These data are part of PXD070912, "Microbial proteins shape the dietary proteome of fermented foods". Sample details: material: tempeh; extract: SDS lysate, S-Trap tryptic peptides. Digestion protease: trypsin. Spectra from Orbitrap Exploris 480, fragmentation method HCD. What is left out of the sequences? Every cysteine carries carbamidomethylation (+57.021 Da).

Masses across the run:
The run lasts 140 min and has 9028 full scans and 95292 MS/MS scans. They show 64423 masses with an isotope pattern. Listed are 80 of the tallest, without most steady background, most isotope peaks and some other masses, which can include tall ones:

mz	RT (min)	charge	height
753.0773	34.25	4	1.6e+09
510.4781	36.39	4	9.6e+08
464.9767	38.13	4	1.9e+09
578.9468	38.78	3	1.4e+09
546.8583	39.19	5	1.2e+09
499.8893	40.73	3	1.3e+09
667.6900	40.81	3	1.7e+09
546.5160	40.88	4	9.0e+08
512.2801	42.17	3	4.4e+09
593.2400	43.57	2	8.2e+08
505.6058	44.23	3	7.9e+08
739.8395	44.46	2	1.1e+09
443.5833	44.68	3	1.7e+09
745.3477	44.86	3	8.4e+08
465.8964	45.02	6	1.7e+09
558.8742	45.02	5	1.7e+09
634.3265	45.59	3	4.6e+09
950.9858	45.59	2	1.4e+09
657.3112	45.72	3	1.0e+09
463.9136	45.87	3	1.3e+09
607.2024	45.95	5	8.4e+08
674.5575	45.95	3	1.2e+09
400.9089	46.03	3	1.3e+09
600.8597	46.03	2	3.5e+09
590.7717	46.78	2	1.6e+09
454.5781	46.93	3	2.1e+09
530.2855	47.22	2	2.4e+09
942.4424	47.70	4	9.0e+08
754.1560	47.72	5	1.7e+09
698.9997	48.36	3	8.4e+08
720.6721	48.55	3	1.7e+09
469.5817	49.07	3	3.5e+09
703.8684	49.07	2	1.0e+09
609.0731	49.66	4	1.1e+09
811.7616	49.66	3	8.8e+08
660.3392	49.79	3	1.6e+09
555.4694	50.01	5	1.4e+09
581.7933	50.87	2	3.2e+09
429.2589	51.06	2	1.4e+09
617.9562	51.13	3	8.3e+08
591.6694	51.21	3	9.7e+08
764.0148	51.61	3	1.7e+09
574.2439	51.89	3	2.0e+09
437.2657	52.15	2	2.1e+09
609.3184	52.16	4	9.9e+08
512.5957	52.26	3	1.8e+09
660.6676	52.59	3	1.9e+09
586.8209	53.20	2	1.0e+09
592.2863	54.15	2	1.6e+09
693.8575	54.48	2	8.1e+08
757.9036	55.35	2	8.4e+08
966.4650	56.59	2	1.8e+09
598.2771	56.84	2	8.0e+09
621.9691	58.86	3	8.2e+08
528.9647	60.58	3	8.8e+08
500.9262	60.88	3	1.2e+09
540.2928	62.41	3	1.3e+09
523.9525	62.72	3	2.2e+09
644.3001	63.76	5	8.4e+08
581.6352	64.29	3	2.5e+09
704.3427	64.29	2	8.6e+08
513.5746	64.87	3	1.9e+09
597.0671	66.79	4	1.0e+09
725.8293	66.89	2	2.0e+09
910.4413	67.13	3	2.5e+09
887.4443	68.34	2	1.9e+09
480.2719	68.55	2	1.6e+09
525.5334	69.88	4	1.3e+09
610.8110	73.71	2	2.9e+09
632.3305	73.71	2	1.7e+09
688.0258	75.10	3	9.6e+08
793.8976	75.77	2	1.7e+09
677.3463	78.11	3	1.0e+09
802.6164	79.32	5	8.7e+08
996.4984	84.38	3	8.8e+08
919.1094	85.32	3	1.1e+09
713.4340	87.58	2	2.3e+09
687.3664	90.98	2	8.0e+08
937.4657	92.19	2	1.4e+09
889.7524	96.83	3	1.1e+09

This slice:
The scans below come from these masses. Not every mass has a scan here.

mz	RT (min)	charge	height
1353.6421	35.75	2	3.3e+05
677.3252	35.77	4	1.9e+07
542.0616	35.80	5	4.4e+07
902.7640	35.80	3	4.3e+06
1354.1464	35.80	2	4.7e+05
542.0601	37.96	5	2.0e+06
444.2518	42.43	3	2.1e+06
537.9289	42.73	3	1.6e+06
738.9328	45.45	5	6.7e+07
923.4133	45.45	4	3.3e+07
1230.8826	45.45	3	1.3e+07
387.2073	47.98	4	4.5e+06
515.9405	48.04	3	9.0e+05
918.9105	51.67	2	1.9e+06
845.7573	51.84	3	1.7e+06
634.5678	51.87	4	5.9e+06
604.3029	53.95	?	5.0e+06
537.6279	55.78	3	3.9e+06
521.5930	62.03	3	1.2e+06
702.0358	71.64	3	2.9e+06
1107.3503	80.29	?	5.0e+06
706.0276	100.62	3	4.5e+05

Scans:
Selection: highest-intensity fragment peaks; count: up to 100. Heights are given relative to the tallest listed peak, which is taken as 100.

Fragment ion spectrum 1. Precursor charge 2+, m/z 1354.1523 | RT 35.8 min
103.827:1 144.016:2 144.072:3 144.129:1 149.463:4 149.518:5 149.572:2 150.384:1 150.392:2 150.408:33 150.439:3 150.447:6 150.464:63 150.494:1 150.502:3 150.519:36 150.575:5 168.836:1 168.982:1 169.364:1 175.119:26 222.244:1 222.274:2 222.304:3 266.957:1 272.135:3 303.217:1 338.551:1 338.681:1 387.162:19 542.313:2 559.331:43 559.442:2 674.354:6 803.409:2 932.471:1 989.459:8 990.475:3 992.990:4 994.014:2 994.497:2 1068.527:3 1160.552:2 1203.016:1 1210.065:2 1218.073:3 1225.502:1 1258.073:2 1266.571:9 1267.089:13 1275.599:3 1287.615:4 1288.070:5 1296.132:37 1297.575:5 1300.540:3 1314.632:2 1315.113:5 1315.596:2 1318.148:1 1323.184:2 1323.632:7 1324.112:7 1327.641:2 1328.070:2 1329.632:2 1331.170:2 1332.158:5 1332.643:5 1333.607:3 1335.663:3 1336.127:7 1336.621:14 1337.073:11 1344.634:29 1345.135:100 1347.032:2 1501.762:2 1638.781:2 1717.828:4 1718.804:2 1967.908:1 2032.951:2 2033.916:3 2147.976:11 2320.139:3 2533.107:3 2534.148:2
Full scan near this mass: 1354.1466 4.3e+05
Peptide call: DRDFGVVAEQQQQHHQEDQQKR isolated at M+1 - moderate, 80%; else something else - very low, 20%
Ions assigned:
mz,ion
175.119,y(1)
272.135,b(2)
303.217,y(2)
387.162,b(3)
542.313,y(4)-NH3
559.331,y(4)
674.354,y(5)
803.409,y(6)
989.459,b(9)
1068.527,y(8)
1160.552,y(19)^2
1218.073,y(20)^2
1258.073,b(21)-NH3^2
1266.571,b(21)^2
1287.615,y(21)-NH3^2
1296.132,y(21)^2
1344.634,prec-H2O^2
1345.135,prec-NH3^2
1638.781,b(14)
1717.828,y(13)
2032.951,b(17)
2147.976,b(18)
2320.139,y(19)

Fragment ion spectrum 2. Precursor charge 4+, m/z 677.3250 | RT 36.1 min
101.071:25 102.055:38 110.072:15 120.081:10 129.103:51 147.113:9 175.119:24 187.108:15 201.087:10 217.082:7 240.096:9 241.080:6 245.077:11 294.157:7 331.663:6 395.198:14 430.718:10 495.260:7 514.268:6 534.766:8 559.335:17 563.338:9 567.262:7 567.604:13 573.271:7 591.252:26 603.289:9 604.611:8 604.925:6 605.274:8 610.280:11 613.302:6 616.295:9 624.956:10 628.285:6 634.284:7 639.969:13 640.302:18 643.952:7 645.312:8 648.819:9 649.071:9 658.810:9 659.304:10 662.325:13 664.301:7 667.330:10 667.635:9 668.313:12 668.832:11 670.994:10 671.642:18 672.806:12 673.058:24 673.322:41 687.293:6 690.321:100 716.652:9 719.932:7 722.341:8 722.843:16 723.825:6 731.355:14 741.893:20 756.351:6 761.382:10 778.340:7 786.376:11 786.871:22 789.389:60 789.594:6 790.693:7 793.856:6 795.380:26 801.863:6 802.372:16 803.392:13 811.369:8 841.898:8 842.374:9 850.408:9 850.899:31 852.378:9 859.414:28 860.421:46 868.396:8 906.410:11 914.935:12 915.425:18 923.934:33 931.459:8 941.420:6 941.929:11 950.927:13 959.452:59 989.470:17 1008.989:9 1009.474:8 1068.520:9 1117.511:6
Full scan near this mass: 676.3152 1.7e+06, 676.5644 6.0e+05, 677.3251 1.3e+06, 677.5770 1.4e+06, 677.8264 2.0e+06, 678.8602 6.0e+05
Peptide call: DRDFGVVAEQQQQHHQEDQQKR - very high, 99%
Ions assigned:
mz,ion
101.071,Q immonium
102.055,E immonium
110.072,H immonium
120.081,F immonium
175.119,y(1)
201.087,int AE
217.082,int ED-CO
245.077,int ED
395.198,b(7)^2
430.718,b(8)^2
534.766,y(8)^2
559.335,y(4)
573.271,y(13)^3
591.252,b(5)
603.289,y(9)^2
616.295,y(14)^3
639.969,y(15)^3
640.302,y(15)^3 M+1
658.810,y(10)-NH3^2
662.325,a(6)
667.330,y(10)^2
673.058,prec-NH3^4
690.321,b(6)
716.652,b(18)^3
722.341,y(11)-H2O^2
722.843,y(11)-NH3^2
731.355,y(11)^2
786.376,y(6)-NH3
786.871,y(12)-NH3^2
789.389,b(7)
795.380,y(12)^2
803.392,y(6)
811.369,b(14)-NH3^2
850.408,y(13)-H2O^2
850.899,y(13)-NH3^2
859.414,y(13)^2
860.421,b(8)
914.935,y(14)-H2O^2
915.425,y(14)-NH3^2
923.934,y(14)^2
931.459,y(7)
950.927,y(15)-NH3^2
959.452,y(15)^2
989.470,b(9)
1008.989,y(16)^2
1068.520,y(8)
1117.511,b(10)

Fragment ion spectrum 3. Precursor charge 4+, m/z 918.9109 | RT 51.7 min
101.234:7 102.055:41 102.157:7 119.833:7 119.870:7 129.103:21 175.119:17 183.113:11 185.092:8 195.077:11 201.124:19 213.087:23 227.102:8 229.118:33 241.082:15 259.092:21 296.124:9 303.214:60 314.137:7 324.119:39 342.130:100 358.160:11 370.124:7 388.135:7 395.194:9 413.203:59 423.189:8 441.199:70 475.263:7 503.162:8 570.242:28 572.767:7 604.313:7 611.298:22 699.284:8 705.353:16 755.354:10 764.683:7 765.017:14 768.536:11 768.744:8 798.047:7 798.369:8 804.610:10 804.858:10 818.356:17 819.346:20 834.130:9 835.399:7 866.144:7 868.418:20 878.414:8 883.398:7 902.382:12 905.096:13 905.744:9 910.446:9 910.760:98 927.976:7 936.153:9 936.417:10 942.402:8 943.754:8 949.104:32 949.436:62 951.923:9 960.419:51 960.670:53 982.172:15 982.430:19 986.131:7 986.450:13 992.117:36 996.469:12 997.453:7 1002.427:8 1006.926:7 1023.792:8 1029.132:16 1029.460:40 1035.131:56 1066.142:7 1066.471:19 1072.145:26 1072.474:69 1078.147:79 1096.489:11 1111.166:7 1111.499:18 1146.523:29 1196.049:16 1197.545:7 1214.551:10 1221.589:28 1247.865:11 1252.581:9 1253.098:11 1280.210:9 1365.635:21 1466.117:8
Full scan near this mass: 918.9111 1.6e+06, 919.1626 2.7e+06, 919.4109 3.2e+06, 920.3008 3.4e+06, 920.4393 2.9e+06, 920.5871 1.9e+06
Peptide call: ET[-18.0106]EVEEEDPELVTCKHQCQQPQQYTEGDKR - low, 60%; else E[-18.0106]TEVEEEDPELVTCKHQCQQPQQYTEGDKR - very low, 20%; else ETE[-18.0106]VEEEDPELVTCKHQCQQPQQYTEGDKR - very low, 5%
Ions assigned for the first candidate:
mz,ion
102.055,a(1)
175.119,y(1)
183.113,int VT-H2O
185.092,a(2)
195.077,b(2)-H2O
201.124,int VT
213.087,b(2)
227.102,int PE
229.118,int EV
241.082,int EE-H2O
259.092,int EE
303.214,y(2)
314.137,a(3)
324.119,b(3)-H2O
342.130,b(3)
358.160,int EVE
370.124,int EEE-H2O
388.135,int EEE
413.203,a(4)
423.189,b(4)-H2O
441.199,b(4)
475.263,y(4)
503.162,int EEED
570.242,b(5)
604.313,y(5)
611.298,y(10)^2
699.284,b(6)
705.353,y(6)
764.683,y(18)^3
765.017,y(18)^3 M+1
835.399,y(20)^3
868.418,y(7)
878.414,y(21)^3
883.398,y(14)^2
910.760,y(22)^3
949.104,y(23)^3
949.436,y(23)^3 M+1
951.923,y(15)^2
992.117,y(24)^3
996.469,y(8)
1023.792,b(25)^3
1035.131,y(25)^3
1078.147,y(26)^3
1111.166,y(27)^3
1111.499,y(27)^3 M+1
1146.523,y(18)^2
1196.049,y(19)^2
1221.589,y(10)
1252.581,y(20)^2
1365.635,y(22)^2

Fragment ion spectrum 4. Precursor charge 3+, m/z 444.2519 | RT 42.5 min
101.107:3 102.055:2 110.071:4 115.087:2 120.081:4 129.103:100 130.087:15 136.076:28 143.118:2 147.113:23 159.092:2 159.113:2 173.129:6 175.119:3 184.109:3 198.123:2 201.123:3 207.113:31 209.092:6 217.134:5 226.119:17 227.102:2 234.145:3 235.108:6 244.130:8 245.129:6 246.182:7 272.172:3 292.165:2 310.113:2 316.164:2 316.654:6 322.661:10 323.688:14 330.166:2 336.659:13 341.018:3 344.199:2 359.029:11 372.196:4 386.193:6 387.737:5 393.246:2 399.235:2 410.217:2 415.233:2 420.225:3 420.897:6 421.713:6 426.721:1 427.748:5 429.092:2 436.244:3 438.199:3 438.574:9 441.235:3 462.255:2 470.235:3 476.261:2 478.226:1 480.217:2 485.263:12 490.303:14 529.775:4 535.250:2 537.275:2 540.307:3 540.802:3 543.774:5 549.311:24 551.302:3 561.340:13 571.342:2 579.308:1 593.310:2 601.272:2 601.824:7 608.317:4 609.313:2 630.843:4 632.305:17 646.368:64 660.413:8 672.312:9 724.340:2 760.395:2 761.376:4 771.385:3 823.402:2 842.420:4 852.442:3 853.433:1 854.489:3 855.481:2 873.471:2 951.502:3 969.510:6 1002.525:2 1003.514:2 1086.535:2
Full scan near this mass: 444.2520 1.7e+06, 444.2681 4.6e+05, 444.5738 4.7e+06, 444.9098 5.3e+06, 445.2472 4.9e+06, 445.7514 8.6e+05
Peptide call: KTVELKPDWSK - very high, 99%
Ions assigned:
mz,ion
101.107,a(1)
102.055,E immonium
129.103,y(1)-H2O
130.087,y(1)-NH3
147.113,y(1)
159.092,W immonium
234.145,y(2)
316.654,y(5)^2
372.196,y(6)-NH3^2
420.225,y(3)
438.574,prec-NH3^3
441.235,b(4)-NH3
535.250,y(4)
540.307,b(9)-H2O^2
549.311,b(9)^2
551.302,y(9)^2
571.342,b(5)
593.310,y(10)-NH3^2
601.824,y(10)^2
632.305,y(5)
760.395,y(6)
855.481,y(7)-H2O
873.471,y(7)
1002.525,y(8)
Likely interfering peptide: AYKDGHVAPFVK (3+), giving b(2) 235.108, y(2) 246.182, b(4) 478.226, y(4) 490.303, y(5) 561.340, b(6) 672.312, b(8) 842.420, y(8) 854.489, y(9) 969.510, b(10) 1086.535

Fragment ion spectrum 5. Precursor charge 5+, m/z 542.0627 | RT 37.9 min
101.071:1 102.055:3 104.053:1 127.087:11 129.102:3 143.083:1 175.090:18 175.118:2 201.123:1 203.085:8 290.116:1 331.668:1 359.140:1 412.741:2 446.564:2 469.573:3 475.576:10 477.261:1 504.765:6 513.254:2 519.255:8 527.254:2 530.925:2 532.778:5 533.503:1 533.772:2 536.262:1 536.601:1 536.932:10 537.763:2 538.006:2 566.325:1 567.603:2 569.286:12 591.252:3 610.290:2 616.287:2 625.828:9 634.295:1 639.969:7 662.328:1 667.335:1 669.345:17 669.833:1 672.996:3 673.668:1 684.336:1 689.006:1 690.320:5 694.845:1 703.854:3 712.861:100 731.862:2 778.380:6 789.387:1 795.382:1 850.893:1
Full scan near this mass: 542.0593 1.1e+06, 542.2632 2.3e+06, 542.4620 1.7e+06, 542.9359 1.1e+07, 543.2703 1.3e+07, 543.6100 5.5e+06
The same neutral mass as scan 2, in a different charge state, but 2 min later. Recurring here: scan 2's b(5), b(6), b(7), y(1), y(12)^2, y(14)^3 and y(15)^3.
Peptide call: DRDFGVVAEQQQQHHQEDQQKR - high, 90%
Ions assigned:
mz,ion
101.071,Q immonium
102.055,E immonium
175.118,y(1)
591.252,b(5)
616.287,y(14)^3
639.969,y(15)^3
662.328,a(6)
672.996,y(16)^3
690.320,b(6)
789.387,b(7)
795.382,y(12)^2
850.893,y(13)-NH3^2

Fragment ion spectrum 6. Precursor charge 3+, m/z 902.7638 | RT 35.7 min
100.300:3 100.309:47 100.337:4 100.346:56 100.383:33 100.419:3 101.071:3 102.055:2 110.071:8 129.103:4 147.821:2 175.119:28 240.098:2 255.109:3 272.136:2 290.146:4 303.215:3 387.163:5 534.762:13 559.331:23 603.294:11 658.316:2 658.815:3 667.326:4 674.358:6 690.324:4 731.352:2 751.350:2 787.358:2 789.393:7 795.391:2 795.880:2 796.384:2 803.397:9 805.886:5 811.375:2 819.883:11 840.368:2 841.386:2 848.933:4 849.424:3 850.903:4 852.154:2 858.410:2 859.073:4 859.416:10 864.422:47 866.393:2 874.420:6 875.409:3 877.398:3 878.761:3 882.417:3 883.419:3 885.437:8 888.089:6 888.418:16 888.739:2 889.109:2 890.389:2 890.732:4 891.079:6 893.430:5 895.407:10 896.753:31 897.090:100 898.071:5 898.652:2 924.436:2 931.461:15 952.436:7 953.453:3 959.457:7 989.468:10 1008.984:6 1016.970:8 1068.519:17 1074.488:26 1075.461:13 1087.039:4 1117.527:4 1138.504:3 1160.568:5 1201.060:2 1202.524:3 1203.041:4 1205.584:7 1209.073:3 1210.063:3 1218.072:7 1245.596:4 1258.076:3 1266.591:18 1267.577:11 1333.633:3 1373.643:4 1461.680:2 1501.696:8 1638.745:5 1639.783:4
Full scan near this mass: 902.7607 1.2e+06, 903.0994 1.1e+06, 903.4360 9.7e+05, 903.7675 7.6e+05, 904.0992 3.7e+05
The same neutral mass as scan 2, at another charge and at about the same time. Recurring here: that scan's y(8)^2, y(9)^2, y(10)^2, y(11)^2, y(12)^2, y(13)^2, y(15)^2 and y(16)^2.
Peptide call: DRDFGVVAEQQQQHHQEDQQKR - very high, 99%
Ions assigned:
mz,ion
101.071,Q immonium
102.055,E immonium
110.071,H immonium
175.119,y(1)
255.109,b(2)-NH3
272.136,b(2)
303.215,y(2)
387.163,b(3)
534.762,y(8)^2
559.331,y(4)
603.294,y(9)^2
658.316,y(10)-H2O^2
658.815,y(10)-NH3^2
667.326,y(10)^2
674.358,y(5)
690.324,b(6)
731.352,y(11)^2
751.350,b(13)^2
789.393,b(7)
795.391,y(12)^2
803.397,y(6)
811.375,b(14)-NH3^2
819.883,b(14)^2
850.903,y(13)-NH3^2
859.416,y(13)^2
864.422,y(21)^3
888.418,b(15)^2
896.753,prec-H2O^3
897.090,prec-NH3^3
931.461,y(7)
952.436,b(16)^2
959.457,y(15)^2
989.468,b(9)
1008.984,y(16)^2
1016.970,b(17)^2
1068.519,y(8)
1074.488,b(18)^2
1087.039,y(18)^2
1117.527,b(10)
1138.504,b(19)^2
1160.568,y(19)^2
1202.524,b(20)^2
1205.584,y(9)
1209.073,y(20)-H2O^2
1218.072,y(20)^2
1245.596,b(11)
1258.076,b(21)-NH3^2
1266.591,b(21)^2
1333.633,y(10)
1373.643,b(12)
1461.680,y(11)
1501.696,b(13)
1638.745,b(14)

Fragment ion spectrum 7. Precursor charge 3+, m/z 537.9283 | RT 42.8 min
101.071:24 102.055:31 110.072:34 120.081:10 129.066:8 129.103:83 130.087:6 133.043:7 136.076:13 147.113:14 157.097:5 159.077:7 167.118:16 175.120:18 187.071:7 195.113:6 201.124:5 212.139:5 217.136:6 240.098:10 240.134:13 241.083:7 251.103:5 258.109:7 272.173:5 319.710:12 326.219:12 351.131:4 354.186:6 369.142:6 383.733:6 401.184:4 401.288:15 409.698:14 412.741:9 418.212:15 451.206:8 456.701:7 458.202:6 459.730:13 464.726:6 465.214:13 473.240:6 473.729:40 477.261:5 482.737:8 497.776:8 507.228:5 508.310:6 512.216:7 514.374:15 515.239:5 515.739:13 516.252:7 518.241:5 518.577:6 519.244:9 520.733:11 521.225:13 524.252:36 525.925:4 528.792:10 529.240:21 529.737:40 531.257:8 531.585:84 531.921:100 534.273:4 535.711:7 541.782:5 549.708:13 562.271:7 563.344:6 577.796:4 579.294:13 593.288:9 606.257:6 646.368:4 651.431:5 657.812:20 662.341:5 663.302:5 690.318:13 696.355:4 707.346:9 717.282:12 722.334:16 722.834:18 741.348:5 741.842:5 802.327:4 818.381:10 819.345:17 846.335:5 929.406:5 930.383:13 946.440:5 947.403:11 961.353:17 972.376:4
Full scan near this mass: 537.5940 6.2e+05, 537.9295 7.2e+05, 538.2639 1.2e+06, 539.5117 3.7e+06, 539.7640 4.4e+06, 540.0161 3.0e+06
Peptide call: RGEDGSDEDHILIR - very high, 99%
Ions assigned:
mz,ion
102.055,E immonium
110.072,H immonium
175.120,y(1)
326.219,y(5)^2
383.733,y(6)^2
401.288,y(3)
458.202,b(4)
514.374,y(4)
531.921,prec-H2O^3
549.708,b(10)^2
577.796,y(10)^2
606.257,b(11)^2
651.431,y(5)
717.282,b(7)
846.335,b(8)
961.353,b(9)

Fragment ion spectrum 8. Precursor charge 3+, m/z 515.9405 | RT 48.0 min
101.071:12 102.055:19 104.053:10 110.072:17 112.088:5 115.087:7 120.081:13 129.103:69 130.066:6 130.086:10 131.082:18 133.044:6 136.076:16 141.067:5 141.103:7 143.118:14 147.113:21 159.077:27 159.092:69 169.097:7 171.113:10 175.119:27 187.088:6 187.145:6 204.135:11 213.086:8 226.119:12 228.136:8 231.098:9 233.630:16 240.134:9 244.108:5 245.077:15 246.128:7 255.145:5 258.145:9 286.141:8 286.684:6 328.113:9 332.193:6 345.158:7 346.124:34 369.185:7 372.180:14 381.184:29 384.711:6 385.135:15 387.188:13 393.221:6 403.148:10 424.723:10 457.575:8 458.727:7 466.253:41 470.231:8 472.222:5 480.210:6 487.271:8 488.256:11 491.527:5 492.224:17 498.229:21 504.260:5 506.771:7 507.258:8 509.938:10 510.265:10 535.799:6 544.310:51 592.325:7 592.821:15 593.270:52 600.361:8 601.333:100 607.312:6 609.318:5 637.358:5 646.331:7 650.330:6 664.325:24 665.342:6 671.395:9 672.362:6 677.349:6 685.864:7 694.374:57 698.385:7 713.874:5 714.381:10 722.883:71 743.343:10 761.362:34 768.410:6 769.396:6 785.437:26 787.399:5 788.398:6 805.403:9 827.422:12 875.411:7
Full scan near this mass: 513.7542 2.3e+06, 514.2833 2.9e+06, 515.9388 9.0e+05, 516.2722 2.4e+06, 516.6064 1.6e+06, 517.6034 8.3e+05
Peptide call: TGWNGPRLPTPGHR - high, 90%
Ions assigned:
mz,ion
110.072,H immonium
112.088,R-NH3 immonium
131.082,a(2)
141.067,b(2)-H2O
159.077,b(2)
159.092,W immonium
175.119,y(1)
233.630,y(4)^2
244.108,int GW
345.158,b(3)
466.253,y(4)
509.938,prec-H2O^3
510.265,prec-NH3^3
535.799,y(10)-NH3^2
544.310,y(10)^2
592.325,y(11)-H2O^2
592.821,y(11)-NH3^2
601.333,y(11)^2
677.349,b(13)-H2O^2
685.864,y(12)-NH3^2
694.374,y(12)^2
713.874,y(13)-H2O^2
722.883,y(13)^2

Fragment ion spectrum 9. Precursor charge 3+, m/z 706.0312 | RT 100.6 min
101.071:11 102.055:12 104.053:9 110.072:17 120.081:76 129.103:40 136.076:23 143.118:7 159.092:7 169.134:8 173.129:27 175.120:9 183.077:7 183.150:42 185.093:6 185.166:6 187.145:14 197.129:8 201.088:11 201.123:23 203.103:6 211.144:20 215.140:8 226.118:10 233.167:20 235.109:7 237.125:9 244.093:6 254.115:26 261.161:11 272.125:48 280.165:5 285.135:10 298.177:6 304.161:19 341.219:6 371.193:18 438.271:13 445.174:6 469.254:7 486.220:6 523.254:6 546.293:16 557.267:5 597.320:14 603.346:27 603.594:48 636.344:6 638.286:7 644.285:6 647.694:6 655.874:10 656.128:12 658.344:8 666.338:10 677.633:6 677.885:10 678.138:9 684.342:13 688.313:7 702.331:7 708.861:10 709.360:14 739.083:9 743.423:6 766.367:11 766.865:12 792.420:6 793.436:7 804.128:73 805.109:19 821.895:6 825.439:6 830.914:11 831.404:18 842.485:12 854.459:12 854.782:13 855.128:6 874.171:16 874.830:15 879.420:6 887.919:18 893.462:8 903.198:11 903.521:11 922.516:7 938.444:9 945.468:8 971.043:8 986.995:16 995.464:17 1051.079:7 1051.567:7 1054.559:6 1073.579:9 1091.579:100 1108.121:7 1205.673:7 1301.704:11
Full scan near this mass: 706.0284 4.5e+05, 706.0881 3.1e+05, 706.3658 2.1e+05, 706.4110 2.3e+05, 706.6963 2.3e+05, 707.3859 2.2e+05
Peptide call: [+42.0106]-ASAVDASGNPIPTSAVLMASSK - high, 90%
Ions assigned:
mz,ion
104.053,M immonium
129.103,y(1)-H2O
183.077,b(2)-H2O
201.088,b(2)
254.115,b(3)-H2O
272.125,b(3)
371.193,b(4)
486.220,b(5)
523.254,y(5)
546.293,y(11)^2
636.344,y(6)
644.285,b(7)
1073.579,y(11)-H2O
1091.579,y(11)
1301.704,y(13)

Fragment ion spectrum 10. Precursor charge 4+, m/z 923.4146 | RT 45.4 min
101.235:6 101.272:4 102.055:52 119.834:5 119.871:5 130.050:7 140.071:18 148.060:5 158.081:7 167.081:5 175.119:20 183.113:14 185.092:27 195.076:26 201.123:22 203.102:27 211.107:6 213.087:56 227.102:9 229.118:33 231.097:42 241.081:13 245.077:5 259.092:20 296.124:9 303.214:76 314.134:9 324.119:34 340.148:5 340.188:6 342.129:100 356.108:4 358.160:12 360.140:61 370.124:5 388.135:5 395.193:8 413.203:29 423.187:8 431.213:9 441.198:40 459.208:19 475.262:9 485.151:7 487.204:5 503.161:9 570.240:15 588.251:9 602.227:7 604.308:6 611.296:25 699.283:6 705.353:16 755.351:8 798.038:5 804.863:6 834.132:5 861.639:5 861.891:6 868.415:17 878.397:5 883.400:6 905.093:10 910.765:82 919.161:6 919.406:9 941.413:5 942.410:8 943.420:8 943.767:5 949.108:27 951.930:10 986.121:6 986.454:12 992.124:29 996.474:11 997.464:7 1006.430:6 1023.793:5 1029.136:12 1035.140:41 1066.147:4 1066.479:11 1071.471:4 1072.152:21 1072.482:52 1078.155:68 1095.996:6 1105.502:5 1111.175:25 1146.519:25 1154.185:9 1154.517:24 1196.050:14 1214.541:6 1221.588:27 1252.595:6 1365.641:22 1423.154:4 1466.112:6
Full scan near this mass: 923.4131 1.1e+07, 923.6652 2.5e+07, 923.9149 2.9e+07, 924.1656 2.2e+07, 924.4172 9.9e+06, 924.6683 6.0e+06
Peptide call: ETEVEEEDPELVTCKHQCQQPQQYTEGDKR - very high, 99%
Ions assigned:
mz,ion
102.055,a(1)
175.119,y(1)
183.113,int VT-H2O
201.123,int VT
203.102,a(2)
211.107,int EV-H2O
213.087,b(2)-H2O
227.102,int PE
229.118,int EV
231.097,b(2)
241.081,int EE-H2O
245.077,int ED
259.092,int EE
303.214,y(2)
340.148,int EVE-H2O
340.188,int PEL
342.129,b(3)-H2O
358.160,int EVE
360.140,b(3)
370.124,int EEE-H2O
388.135,int EEE
431.213,a(4)
441.198,b(4)-H2O
459.208,b(4)
475.262,y(4)
487.204,int EVEE
503.161,int EEED
570.240,b(5)-H2O
588.251,b(5)
604.308,y(5)
611.296,y(10)^2
699.283,b(6)-H2O
705.353,y(6)
868.415,y(7)
883.400,y(14)^2
910.765,y(22)^3
919.161,prec-NH3^4
919.406,prec-NH3^4 M+1
943.420,y(15)-NH3^2
949.108,y(23)^3
951.930,y(15)^2
992.124,y(24)^3
996.474,y(8)
1035.140,y(25)^3
1078.155,y(26)^3
1095.996,y(17)^2
1111.175,y(27)^3
1146.519,y(18)^2
1154.185,y(28)^3
1154.517,y(28)^3 M+1
1196.050,y(19)^2
1221.588,y(10)
1252.595,y(20)^2
1365.641,y(22)^2
1423.154,y(23)^2

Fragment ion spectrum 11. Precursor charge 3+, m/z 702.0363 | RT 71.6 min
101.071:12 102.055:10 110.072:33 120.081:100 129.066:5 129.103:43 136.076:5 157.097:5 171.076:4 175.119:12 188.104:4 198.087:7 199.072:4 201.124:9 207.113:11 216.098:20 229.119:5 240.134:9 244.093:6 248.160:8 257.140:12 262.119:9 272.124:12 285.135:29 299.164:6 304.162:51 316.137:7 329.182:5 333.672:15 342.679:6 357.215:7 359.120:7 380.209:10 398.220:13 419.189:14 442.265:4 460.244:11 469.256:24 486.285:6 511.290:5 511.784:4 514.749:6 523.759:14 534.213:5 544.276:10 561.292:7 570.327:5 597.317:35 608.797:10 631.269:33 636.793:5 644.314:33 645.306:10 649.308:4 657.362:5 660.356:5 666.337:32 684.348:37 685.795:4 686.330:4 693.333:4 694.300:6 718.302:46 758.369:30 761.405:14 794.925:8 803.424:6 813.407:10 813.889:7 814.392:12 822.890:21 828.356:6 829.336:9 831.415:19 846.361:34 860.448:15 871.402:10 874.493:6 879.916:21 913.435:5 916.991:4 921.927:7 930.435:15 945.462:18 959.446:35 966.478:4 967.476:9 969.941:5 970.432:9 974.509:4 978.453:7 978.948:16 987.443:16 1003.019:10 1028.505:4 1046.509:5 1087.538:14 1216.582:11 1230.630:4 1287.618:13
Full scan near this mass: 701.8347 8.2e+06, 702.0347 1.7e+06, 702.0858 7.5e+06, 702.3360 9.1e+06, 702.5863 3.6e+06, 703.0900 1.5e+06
Peptide call: VGDIMTEENKLITVTPDTK - high, 90%
Ions assigned:
mz,ion
102.055,E immonium
129.103,a(2)
157.097,b(2)
248.160,y(2)
272.124,b(3)
460.244,y(4)
561.292,y(5)
660.356,y(6)
761.405,y(7)
794.925,y(14)^2
860.448,y(15)^2
874.493,y(8)
916.991,y(16)^2
974.509,y(17)^2
1003.019,y(18)^2
Likely interfering peptide: HFLAQSFNTNEDIAEKLQSPDDER (4+), giving y(1) 175.119, b(2) 285.135, y(2) 304.162, b(3) 398.220, y(3) 419.189, b(4) 469.256, y(4) 534.213, b(5) 597.317, y(5) 631.269, b(6) 684.348, y(6) 718.302, b(7) 831.415, y(7) 846.361, b(8) 945.462, y(8) 959.446, b(9) 1046.509, y(9) 1087.538, y(10) 1216.582, y(11) 1287.618

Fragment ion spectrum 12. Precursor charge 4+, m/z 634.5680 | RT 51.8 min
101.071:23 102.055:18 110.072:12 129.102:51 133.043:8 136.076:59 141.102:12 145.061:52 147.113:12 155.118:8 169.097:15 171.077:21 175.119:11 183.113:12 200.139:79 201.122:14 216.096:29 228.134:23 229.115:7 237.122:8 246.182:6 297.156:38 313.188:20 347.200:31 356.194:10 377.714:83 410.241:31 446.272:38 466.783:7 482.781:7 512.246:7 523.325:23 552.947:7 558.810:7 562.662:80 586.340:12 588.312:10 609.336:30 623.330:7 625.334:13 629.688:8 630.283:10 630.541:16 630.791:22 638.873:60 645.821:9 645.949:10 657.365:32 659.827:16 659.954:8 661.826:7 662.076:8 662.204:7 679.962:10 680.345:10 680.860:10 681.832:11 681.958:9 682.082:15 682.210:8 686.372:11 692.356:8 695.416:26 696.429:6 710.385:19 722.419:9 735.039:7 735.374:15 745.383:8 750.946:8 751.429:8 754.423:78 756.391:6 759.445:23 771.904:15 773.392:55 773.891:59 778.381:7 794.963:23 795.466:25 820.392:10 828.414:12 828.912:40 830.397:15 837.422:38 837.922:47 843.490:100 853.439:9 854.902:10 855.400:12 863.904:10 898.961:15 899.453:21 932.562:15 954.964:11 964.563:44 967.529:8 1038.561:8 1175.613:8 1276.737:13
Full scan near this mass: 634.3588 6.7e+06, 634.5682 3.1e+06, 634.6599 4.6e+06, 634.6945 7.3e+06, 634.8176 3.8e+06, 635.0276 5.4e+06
Peptide call: VEKQTDEYGNPVHAASVTYVATR - very high, 99%
Ions assigned:
mz,ion
101.071,Q immonium
102.055,E immonium
110.072,H immonium
136.076,Y immonium
175.119,y(1)
201.122,a(2)
229.115,b(2)
347.200,y(3)
446.272,y(4)
588.312,y(11)^2
609.336,y(5)
686.372,y(13)^2
710.385,y(6)
771.904,y(15)^2
820.392,b(15)^2
830.397,b(7)
853.439,y(16)^2
854.902,b(16)-H2O^2
855.400,b(16)-NH3^2
863.904,b(16)^2
954.964,b(18)-H2O^2
967.529,y(9)
1038.561,y(10)
1175.613,y(11)

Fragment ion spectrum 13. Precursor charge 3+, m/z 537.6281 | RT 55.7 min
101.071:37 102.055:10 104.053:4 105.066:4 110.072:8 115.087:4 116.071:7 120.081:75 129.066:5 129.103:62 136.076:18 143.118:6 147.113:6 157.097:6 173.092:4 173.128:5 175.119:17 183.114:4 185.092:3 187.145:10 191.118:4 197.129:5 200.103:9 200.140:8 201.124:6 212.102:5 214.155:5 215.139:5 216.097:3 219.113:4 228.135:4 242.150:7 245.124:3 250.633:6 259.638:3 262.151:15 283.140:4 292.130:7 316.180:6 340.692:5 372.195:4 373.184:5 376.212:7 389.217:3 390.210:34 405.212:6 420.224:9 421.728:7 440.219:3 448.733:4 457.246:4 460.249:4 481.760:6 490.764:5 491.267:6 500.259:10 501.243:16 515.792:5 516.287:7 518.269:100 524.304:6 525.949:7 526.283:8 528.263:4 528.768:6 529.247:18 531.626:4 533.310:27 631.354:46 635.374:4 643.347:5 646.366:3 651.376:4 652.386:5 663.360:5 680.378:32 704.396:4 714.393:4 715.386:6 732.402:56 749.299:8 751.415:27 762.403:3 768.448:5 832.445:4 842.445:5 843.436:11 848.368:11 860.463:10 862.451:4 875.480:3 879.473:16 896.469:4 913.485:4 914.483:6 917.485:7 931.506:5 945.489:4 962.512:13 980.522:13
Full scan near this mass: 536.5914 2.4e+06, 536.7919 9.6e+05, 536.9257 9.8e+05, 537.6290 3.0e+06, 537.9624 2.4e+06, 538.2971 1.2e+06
Peptide call: KYQLFAQTLQQSR - very high, 99%
Ions assigned:
mz,ion
101.071,Q immonium
120.081,F immonium
136.076,Y immonium
175.119,y(1)
187.145,int TL-CO
191.118,int FA-CO
197.129,int TL-H2O
200.103,int AQ
214.155,int QL-CO
215.139,int TL
216.097,int QS
219.113,int FA
242.150,int QL
245.124,y(2)-NH3
250.633,y(4)-H2O^2
259.638,y(4)^2
262.151,y(2)
292.130,int YQ
316.180,y(5)^2
340.692,b(5)^2
373.184,y(3)-NH3
376.212,b(6)^2
389.217,int QLF
390.210,y(3)
405.212,int YQL
420.224,b(3)
421.728,y(7)-H2O^2
457.246,y(8)-H2O^2
481.760,b(8)-H2O^2
490.764,b(8)^2
491.267,b(8)^2 M+1
500.259,y(4)-H2O
501.243,y(4)-NH3
516.287,b(4)-NH3
518.269,y(4)
531.626,prec-H2O^3
533.310,b(4)
631.354,y(5)
652.386,a(5)
680.378,b(5)
714.393,y(6)-H2O
732.402,y(6)
751.415,b(6)
842.445,y(7)-H2O
843.436,y(7)-NH3
860.463,y(7)
862.451,b(7)-NH3
879.473,b(7)
913.485,y(8)-H2O
931.506,y(8)
962.512,b(8)-H2O
980.522,b(8)

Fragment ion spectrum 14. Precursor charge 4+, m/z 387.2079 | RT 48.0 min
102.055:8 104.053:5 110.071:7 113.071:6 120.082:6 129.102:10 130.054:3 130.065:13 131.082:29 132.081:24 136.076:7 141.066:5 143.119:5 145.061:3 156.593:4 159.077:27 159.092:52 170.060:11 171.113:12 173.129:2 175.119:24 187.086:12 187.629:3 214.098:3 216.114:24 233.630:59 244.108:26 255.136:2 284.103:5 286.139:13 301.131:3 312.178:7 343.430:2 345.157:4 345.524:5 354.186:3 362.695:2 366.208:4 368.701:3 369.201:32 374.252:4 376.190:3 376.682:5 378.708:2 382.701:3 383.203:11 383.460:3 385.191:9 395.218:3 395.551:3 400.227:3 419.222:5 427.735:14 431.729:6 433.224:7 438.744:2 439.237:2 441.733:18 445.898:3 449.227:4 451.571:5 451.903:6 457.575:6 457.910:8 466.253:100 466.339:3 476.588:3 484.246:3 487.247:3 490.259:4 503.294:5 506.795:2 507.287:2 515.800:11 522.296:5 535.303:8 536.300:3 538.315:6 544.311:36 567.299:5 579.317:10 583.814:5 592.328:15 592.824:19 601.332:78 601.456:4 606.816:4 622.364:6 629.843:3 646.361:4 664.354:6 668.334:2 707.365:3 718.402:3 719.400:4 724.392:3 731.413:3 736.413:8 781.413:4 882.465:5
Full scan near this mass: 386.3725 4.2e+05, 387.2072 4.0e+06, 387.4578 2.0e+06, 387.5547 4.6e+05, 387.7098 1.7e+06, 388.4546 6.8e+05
The same neutral mass as scan 8, in a different charge state and at about the same time. Recurring here: scan 8's b(2), b(3), y(1), y(4), y(4)^2, y(10)^2 and y(11)^2.
Peptide call: TGWNGPRLPTPGHR - very high, 99%
Ions assigned:
mz,ion
110.071,H immonium
131.082,a(2)
141.066,b(2)-H2O
156.593,y(2)^2
159.077,b(2)
159.092,W immonium
175.119,y(1)
216.114,int GW-CO
233.630,y(4)^2
244.108,int GW
301.131,int WN
312.178,y(2)
345.157,b(3)
369.201,y(3)
376.190,b(7)-H2O^2
376.682,b(7)-NH3^2
382.701,prec-H2O^4
385.191,b(7)^2
433.224,b(8)-NH3^2
441.733,b(8)^2
449.227,y(4)-NH3
466.253,y(4)
490.259,b(9)^2
506.795,y(9)-H2O^2
507.287,y(9)-NH3^2
515.800,y(9)^2
535.303,y(10)-H2O^2
544.311,y(10)^2
567.299,y(5)
592.328,y(11)-H2O^2
592.824,y(11)-NH3^2
601.332,y(11)^2
664.354,y(6)
882.465,b(8)

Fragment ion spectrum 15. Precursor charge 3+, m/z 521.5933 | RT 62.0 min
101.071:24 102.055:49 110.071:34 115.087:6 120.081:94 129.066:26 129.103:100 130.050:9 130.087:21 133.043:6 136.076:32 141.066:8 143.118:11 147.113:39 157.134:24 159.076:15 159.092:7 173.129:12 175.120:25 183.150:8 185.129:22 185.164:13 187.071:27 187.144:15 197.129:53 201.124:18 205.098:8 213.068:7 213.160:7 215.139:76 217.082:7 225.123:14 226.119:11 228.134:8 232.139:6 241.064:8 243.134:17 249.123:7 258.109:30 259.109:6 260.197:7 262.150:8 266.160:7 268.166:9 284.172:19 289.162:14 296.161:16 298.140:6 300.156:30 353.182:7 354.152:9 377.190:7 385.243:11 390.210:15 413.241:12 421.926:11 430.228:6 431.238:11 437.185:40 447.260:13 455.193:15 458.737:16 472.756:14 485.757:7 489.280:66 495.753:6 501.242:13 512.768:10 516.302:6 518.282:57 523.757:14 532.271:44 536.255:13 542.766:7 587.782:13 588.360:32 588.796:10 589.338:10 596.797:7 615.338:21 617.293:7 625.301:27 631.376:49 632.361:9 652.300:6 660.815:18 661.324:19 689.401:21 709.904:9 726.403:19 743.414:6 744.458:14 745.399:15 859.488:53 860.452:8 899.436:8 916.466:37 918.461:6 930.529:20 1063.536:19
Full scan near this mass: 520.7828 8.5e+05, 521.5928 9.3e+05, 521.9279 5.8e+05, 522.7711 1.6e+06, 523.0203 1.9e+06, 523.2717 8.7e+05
Peptide call: ELAGEFGNNLSFHK - very high, 99%
Ions assigned:
mz,ion
102.055,a(1)
110.071,H immonium
120.081,F immonium
129.103,y(1)-H2O
130.087,y(1)-NH3
147.113,y(1)
215.139,a(2)
225.123,b(2)-H2O
243.134,b(2)
258.109,int AGE
266.160,y(2)-H2O
284.172,y(2)
296.161,b(3)-H2O
353.182,b(4)-H2O
430.228,y(7)^2
431.238,y(3)
458.737,y(8)^2
501.242,y(4)-NH3
518.282,y(4)
523.757,y(9)-NH3^2
532.271,y(9)^2
587.782,y(10)-H2O^2
596.797,y(10)^2
625.301,y(11)^2
652.300,y(12)-NH3^2
660.815,y(12)^2
745.399,y(6)
899.436,y(8)-NH3
916.466,y(8)
1063.536,y(9)
Likely interfering peptide: LADILAGATAK (2+), giving b(2) 185.129, b(3) 300.156, b(4) 413.241, y(5) 447.260, y(7) 631.376, y(9) 859.488, y(10) 930.529

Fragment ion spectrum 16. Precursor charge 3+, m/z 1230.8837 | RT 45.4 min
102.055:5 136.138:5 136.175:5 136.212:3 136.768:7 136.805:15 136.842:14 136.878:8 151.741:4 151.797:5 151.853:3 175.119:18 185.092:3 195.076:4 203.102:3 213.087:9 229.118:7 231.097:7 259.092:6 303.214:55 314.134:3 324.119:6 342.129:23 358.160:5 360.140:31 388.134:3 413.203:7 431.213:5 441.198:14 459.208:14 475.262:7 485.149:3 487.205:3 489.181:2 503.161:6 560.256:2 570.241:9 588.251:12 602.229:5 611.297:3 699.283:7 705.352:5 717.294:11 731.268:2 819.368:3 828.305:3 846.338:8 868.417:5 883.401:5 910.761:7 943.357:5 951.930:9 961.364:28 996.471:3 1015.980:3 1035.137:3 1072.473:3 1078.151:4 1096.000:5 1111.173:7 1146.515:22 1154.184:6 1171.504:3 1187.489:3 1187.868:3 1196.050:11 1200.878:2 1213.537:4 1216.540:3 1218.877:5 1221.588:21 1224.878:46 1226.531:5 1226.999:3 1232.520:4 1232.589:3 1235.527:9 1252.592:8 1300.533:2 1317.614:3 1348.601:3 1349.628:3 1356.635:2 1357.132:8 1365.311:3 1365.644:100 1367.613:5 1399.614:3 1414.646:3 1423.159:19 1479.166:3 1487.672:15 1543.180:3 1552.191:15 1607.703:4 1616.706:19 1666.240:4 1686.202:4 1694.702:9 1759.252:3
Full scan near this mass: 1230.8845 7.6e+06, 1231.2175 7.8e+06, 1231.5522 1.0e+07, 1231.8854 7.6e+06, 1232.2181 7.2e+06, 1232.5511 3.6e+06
Same neutral mass as scan 10, in a different charge state and at about the same time. The peaks in common include that scan's y(17)^2, y(18)^2, y(19)^2, y(20)^2, y(22)^2, y(23)^2, y(27)^3 and y(28)^3.
Peptide call: ETEVEEEDPELVTCKHQCQQPQQYTEGDKR - very high, 99%
Ions assigned:
mz,ion
102.055,a(1)
175.119,y(1)
203.102,a(2)
213.087,b(2)-H2O
229.118,int EV
231.097,b(2)
259.092,int EE
303.214,y(2)
342.129,b(3)-H2O
358.160,int EVE
360.140,b(3)
388.134,int EEE
431.213,a(4)
441.198,b(4)-H2O
459.208,b(4)
475.262,y(4)
487.205,int EVEE
503.161,int EEED
560.256,a(5)
570.241,b(5)-H2O
588.251,b(5)
611.297,y(10)^2
699.283,b(6)-H2O
705.352,y(6)
717.294,b(6)
819.368,y(13)^2
846.338,b(7)
868.417,y(7)
883.401,y(14)^2
943.357,b(8)-H2O
951.930,y(15)^2
961.364,b(8)
996.471,y(8)
1015.980,y(16)^2
1096.000,y(17)^2
1111.173,y(27)^3
1146.515,y(18)^2
1154.184,y(28)^3
1171.504,b(19)^2
1187.868,y(29)^3
1196.050,y(19)^2
1221.588,y(10)
1224.878,prec-H2O^3
1226.531,b(20)-H2O^2
1235.527,b(20)^2
1252.592,y(20)^2
1300.533,b(11)
1356.635,y(22)-H2O^2
1357.132,y(22)-NH3^2
1365.644,y(22)^2
1399.614,b(12)
1414.646,y(23)-NH3^2
1423.159,y(23)^2
1479.166,y(24)-NH3^2
1487.672,y(24)^2
1543.180,y(25)-H2O^2
1552.191,y(25)^2
1607.703,y(26)-H2O^2
1616.706,y(26)^2
1666.240,y(27)^2
1686.202,b(28)-NH3^2
1694.702,b(28)^2

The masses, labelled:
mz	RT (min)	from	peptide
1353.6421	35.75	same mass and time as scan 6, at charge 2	DRDFGVVAEQQQQHHQEDQQKR
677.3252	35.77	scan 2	DRDFGVVAEQQQQHHQEDQQKR
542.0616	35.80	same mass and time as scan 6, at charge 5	DRDFGVVAEQQQQHHQEDQQKR
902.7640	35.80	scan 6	DRDFGVVAEQQQQHHQEDQQKR
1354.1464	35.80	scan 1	DRDFGVVAEQQQQHHQEDQQKR isolated at M+1 (uncertain)
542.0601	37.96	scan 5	DRDFGVVAEQQQQHHQEDQQKR
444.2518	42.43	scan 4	KTVELKPDWSK
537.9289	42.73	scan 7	RGEDGSDEDHILIR
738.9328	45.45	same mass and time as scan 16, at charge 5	ETEVEEEDPELVTCKHQCQQPQQYTEGDKR
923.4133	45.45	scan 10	ETEVEEEDPELVTCKHQCQQPQQYTEGDKR
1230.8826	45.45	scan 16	ETEVEEEDPELVTCKHQCQQPQQYTEGDKR
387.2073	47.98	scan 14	TGWNGPRLPTPGHR
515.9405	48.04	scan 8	TGWNGPRLPTPGHR
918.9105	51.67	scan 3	ET[-18.0106]EVEEEDPELVTCKHQCQQPQQYTEGDKR (site uncertain)
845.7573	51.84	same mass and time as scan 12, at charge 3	VEKQTDEYGNPVHAASVTYVATR
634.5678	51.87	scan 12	VEKQTDEYGNPVHAASVTYVATR
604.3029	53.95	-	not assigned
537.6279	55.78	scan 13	KYQLFAQTLQQSR
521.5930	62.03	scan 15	ELAGEFGNNLSFHK
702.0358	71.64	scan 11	VGDIMTEENKLITVTPDTK
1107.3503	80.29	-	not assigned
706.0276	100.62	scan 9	[+42.0106]-ASAVDASGNPIPTSAVLMASSK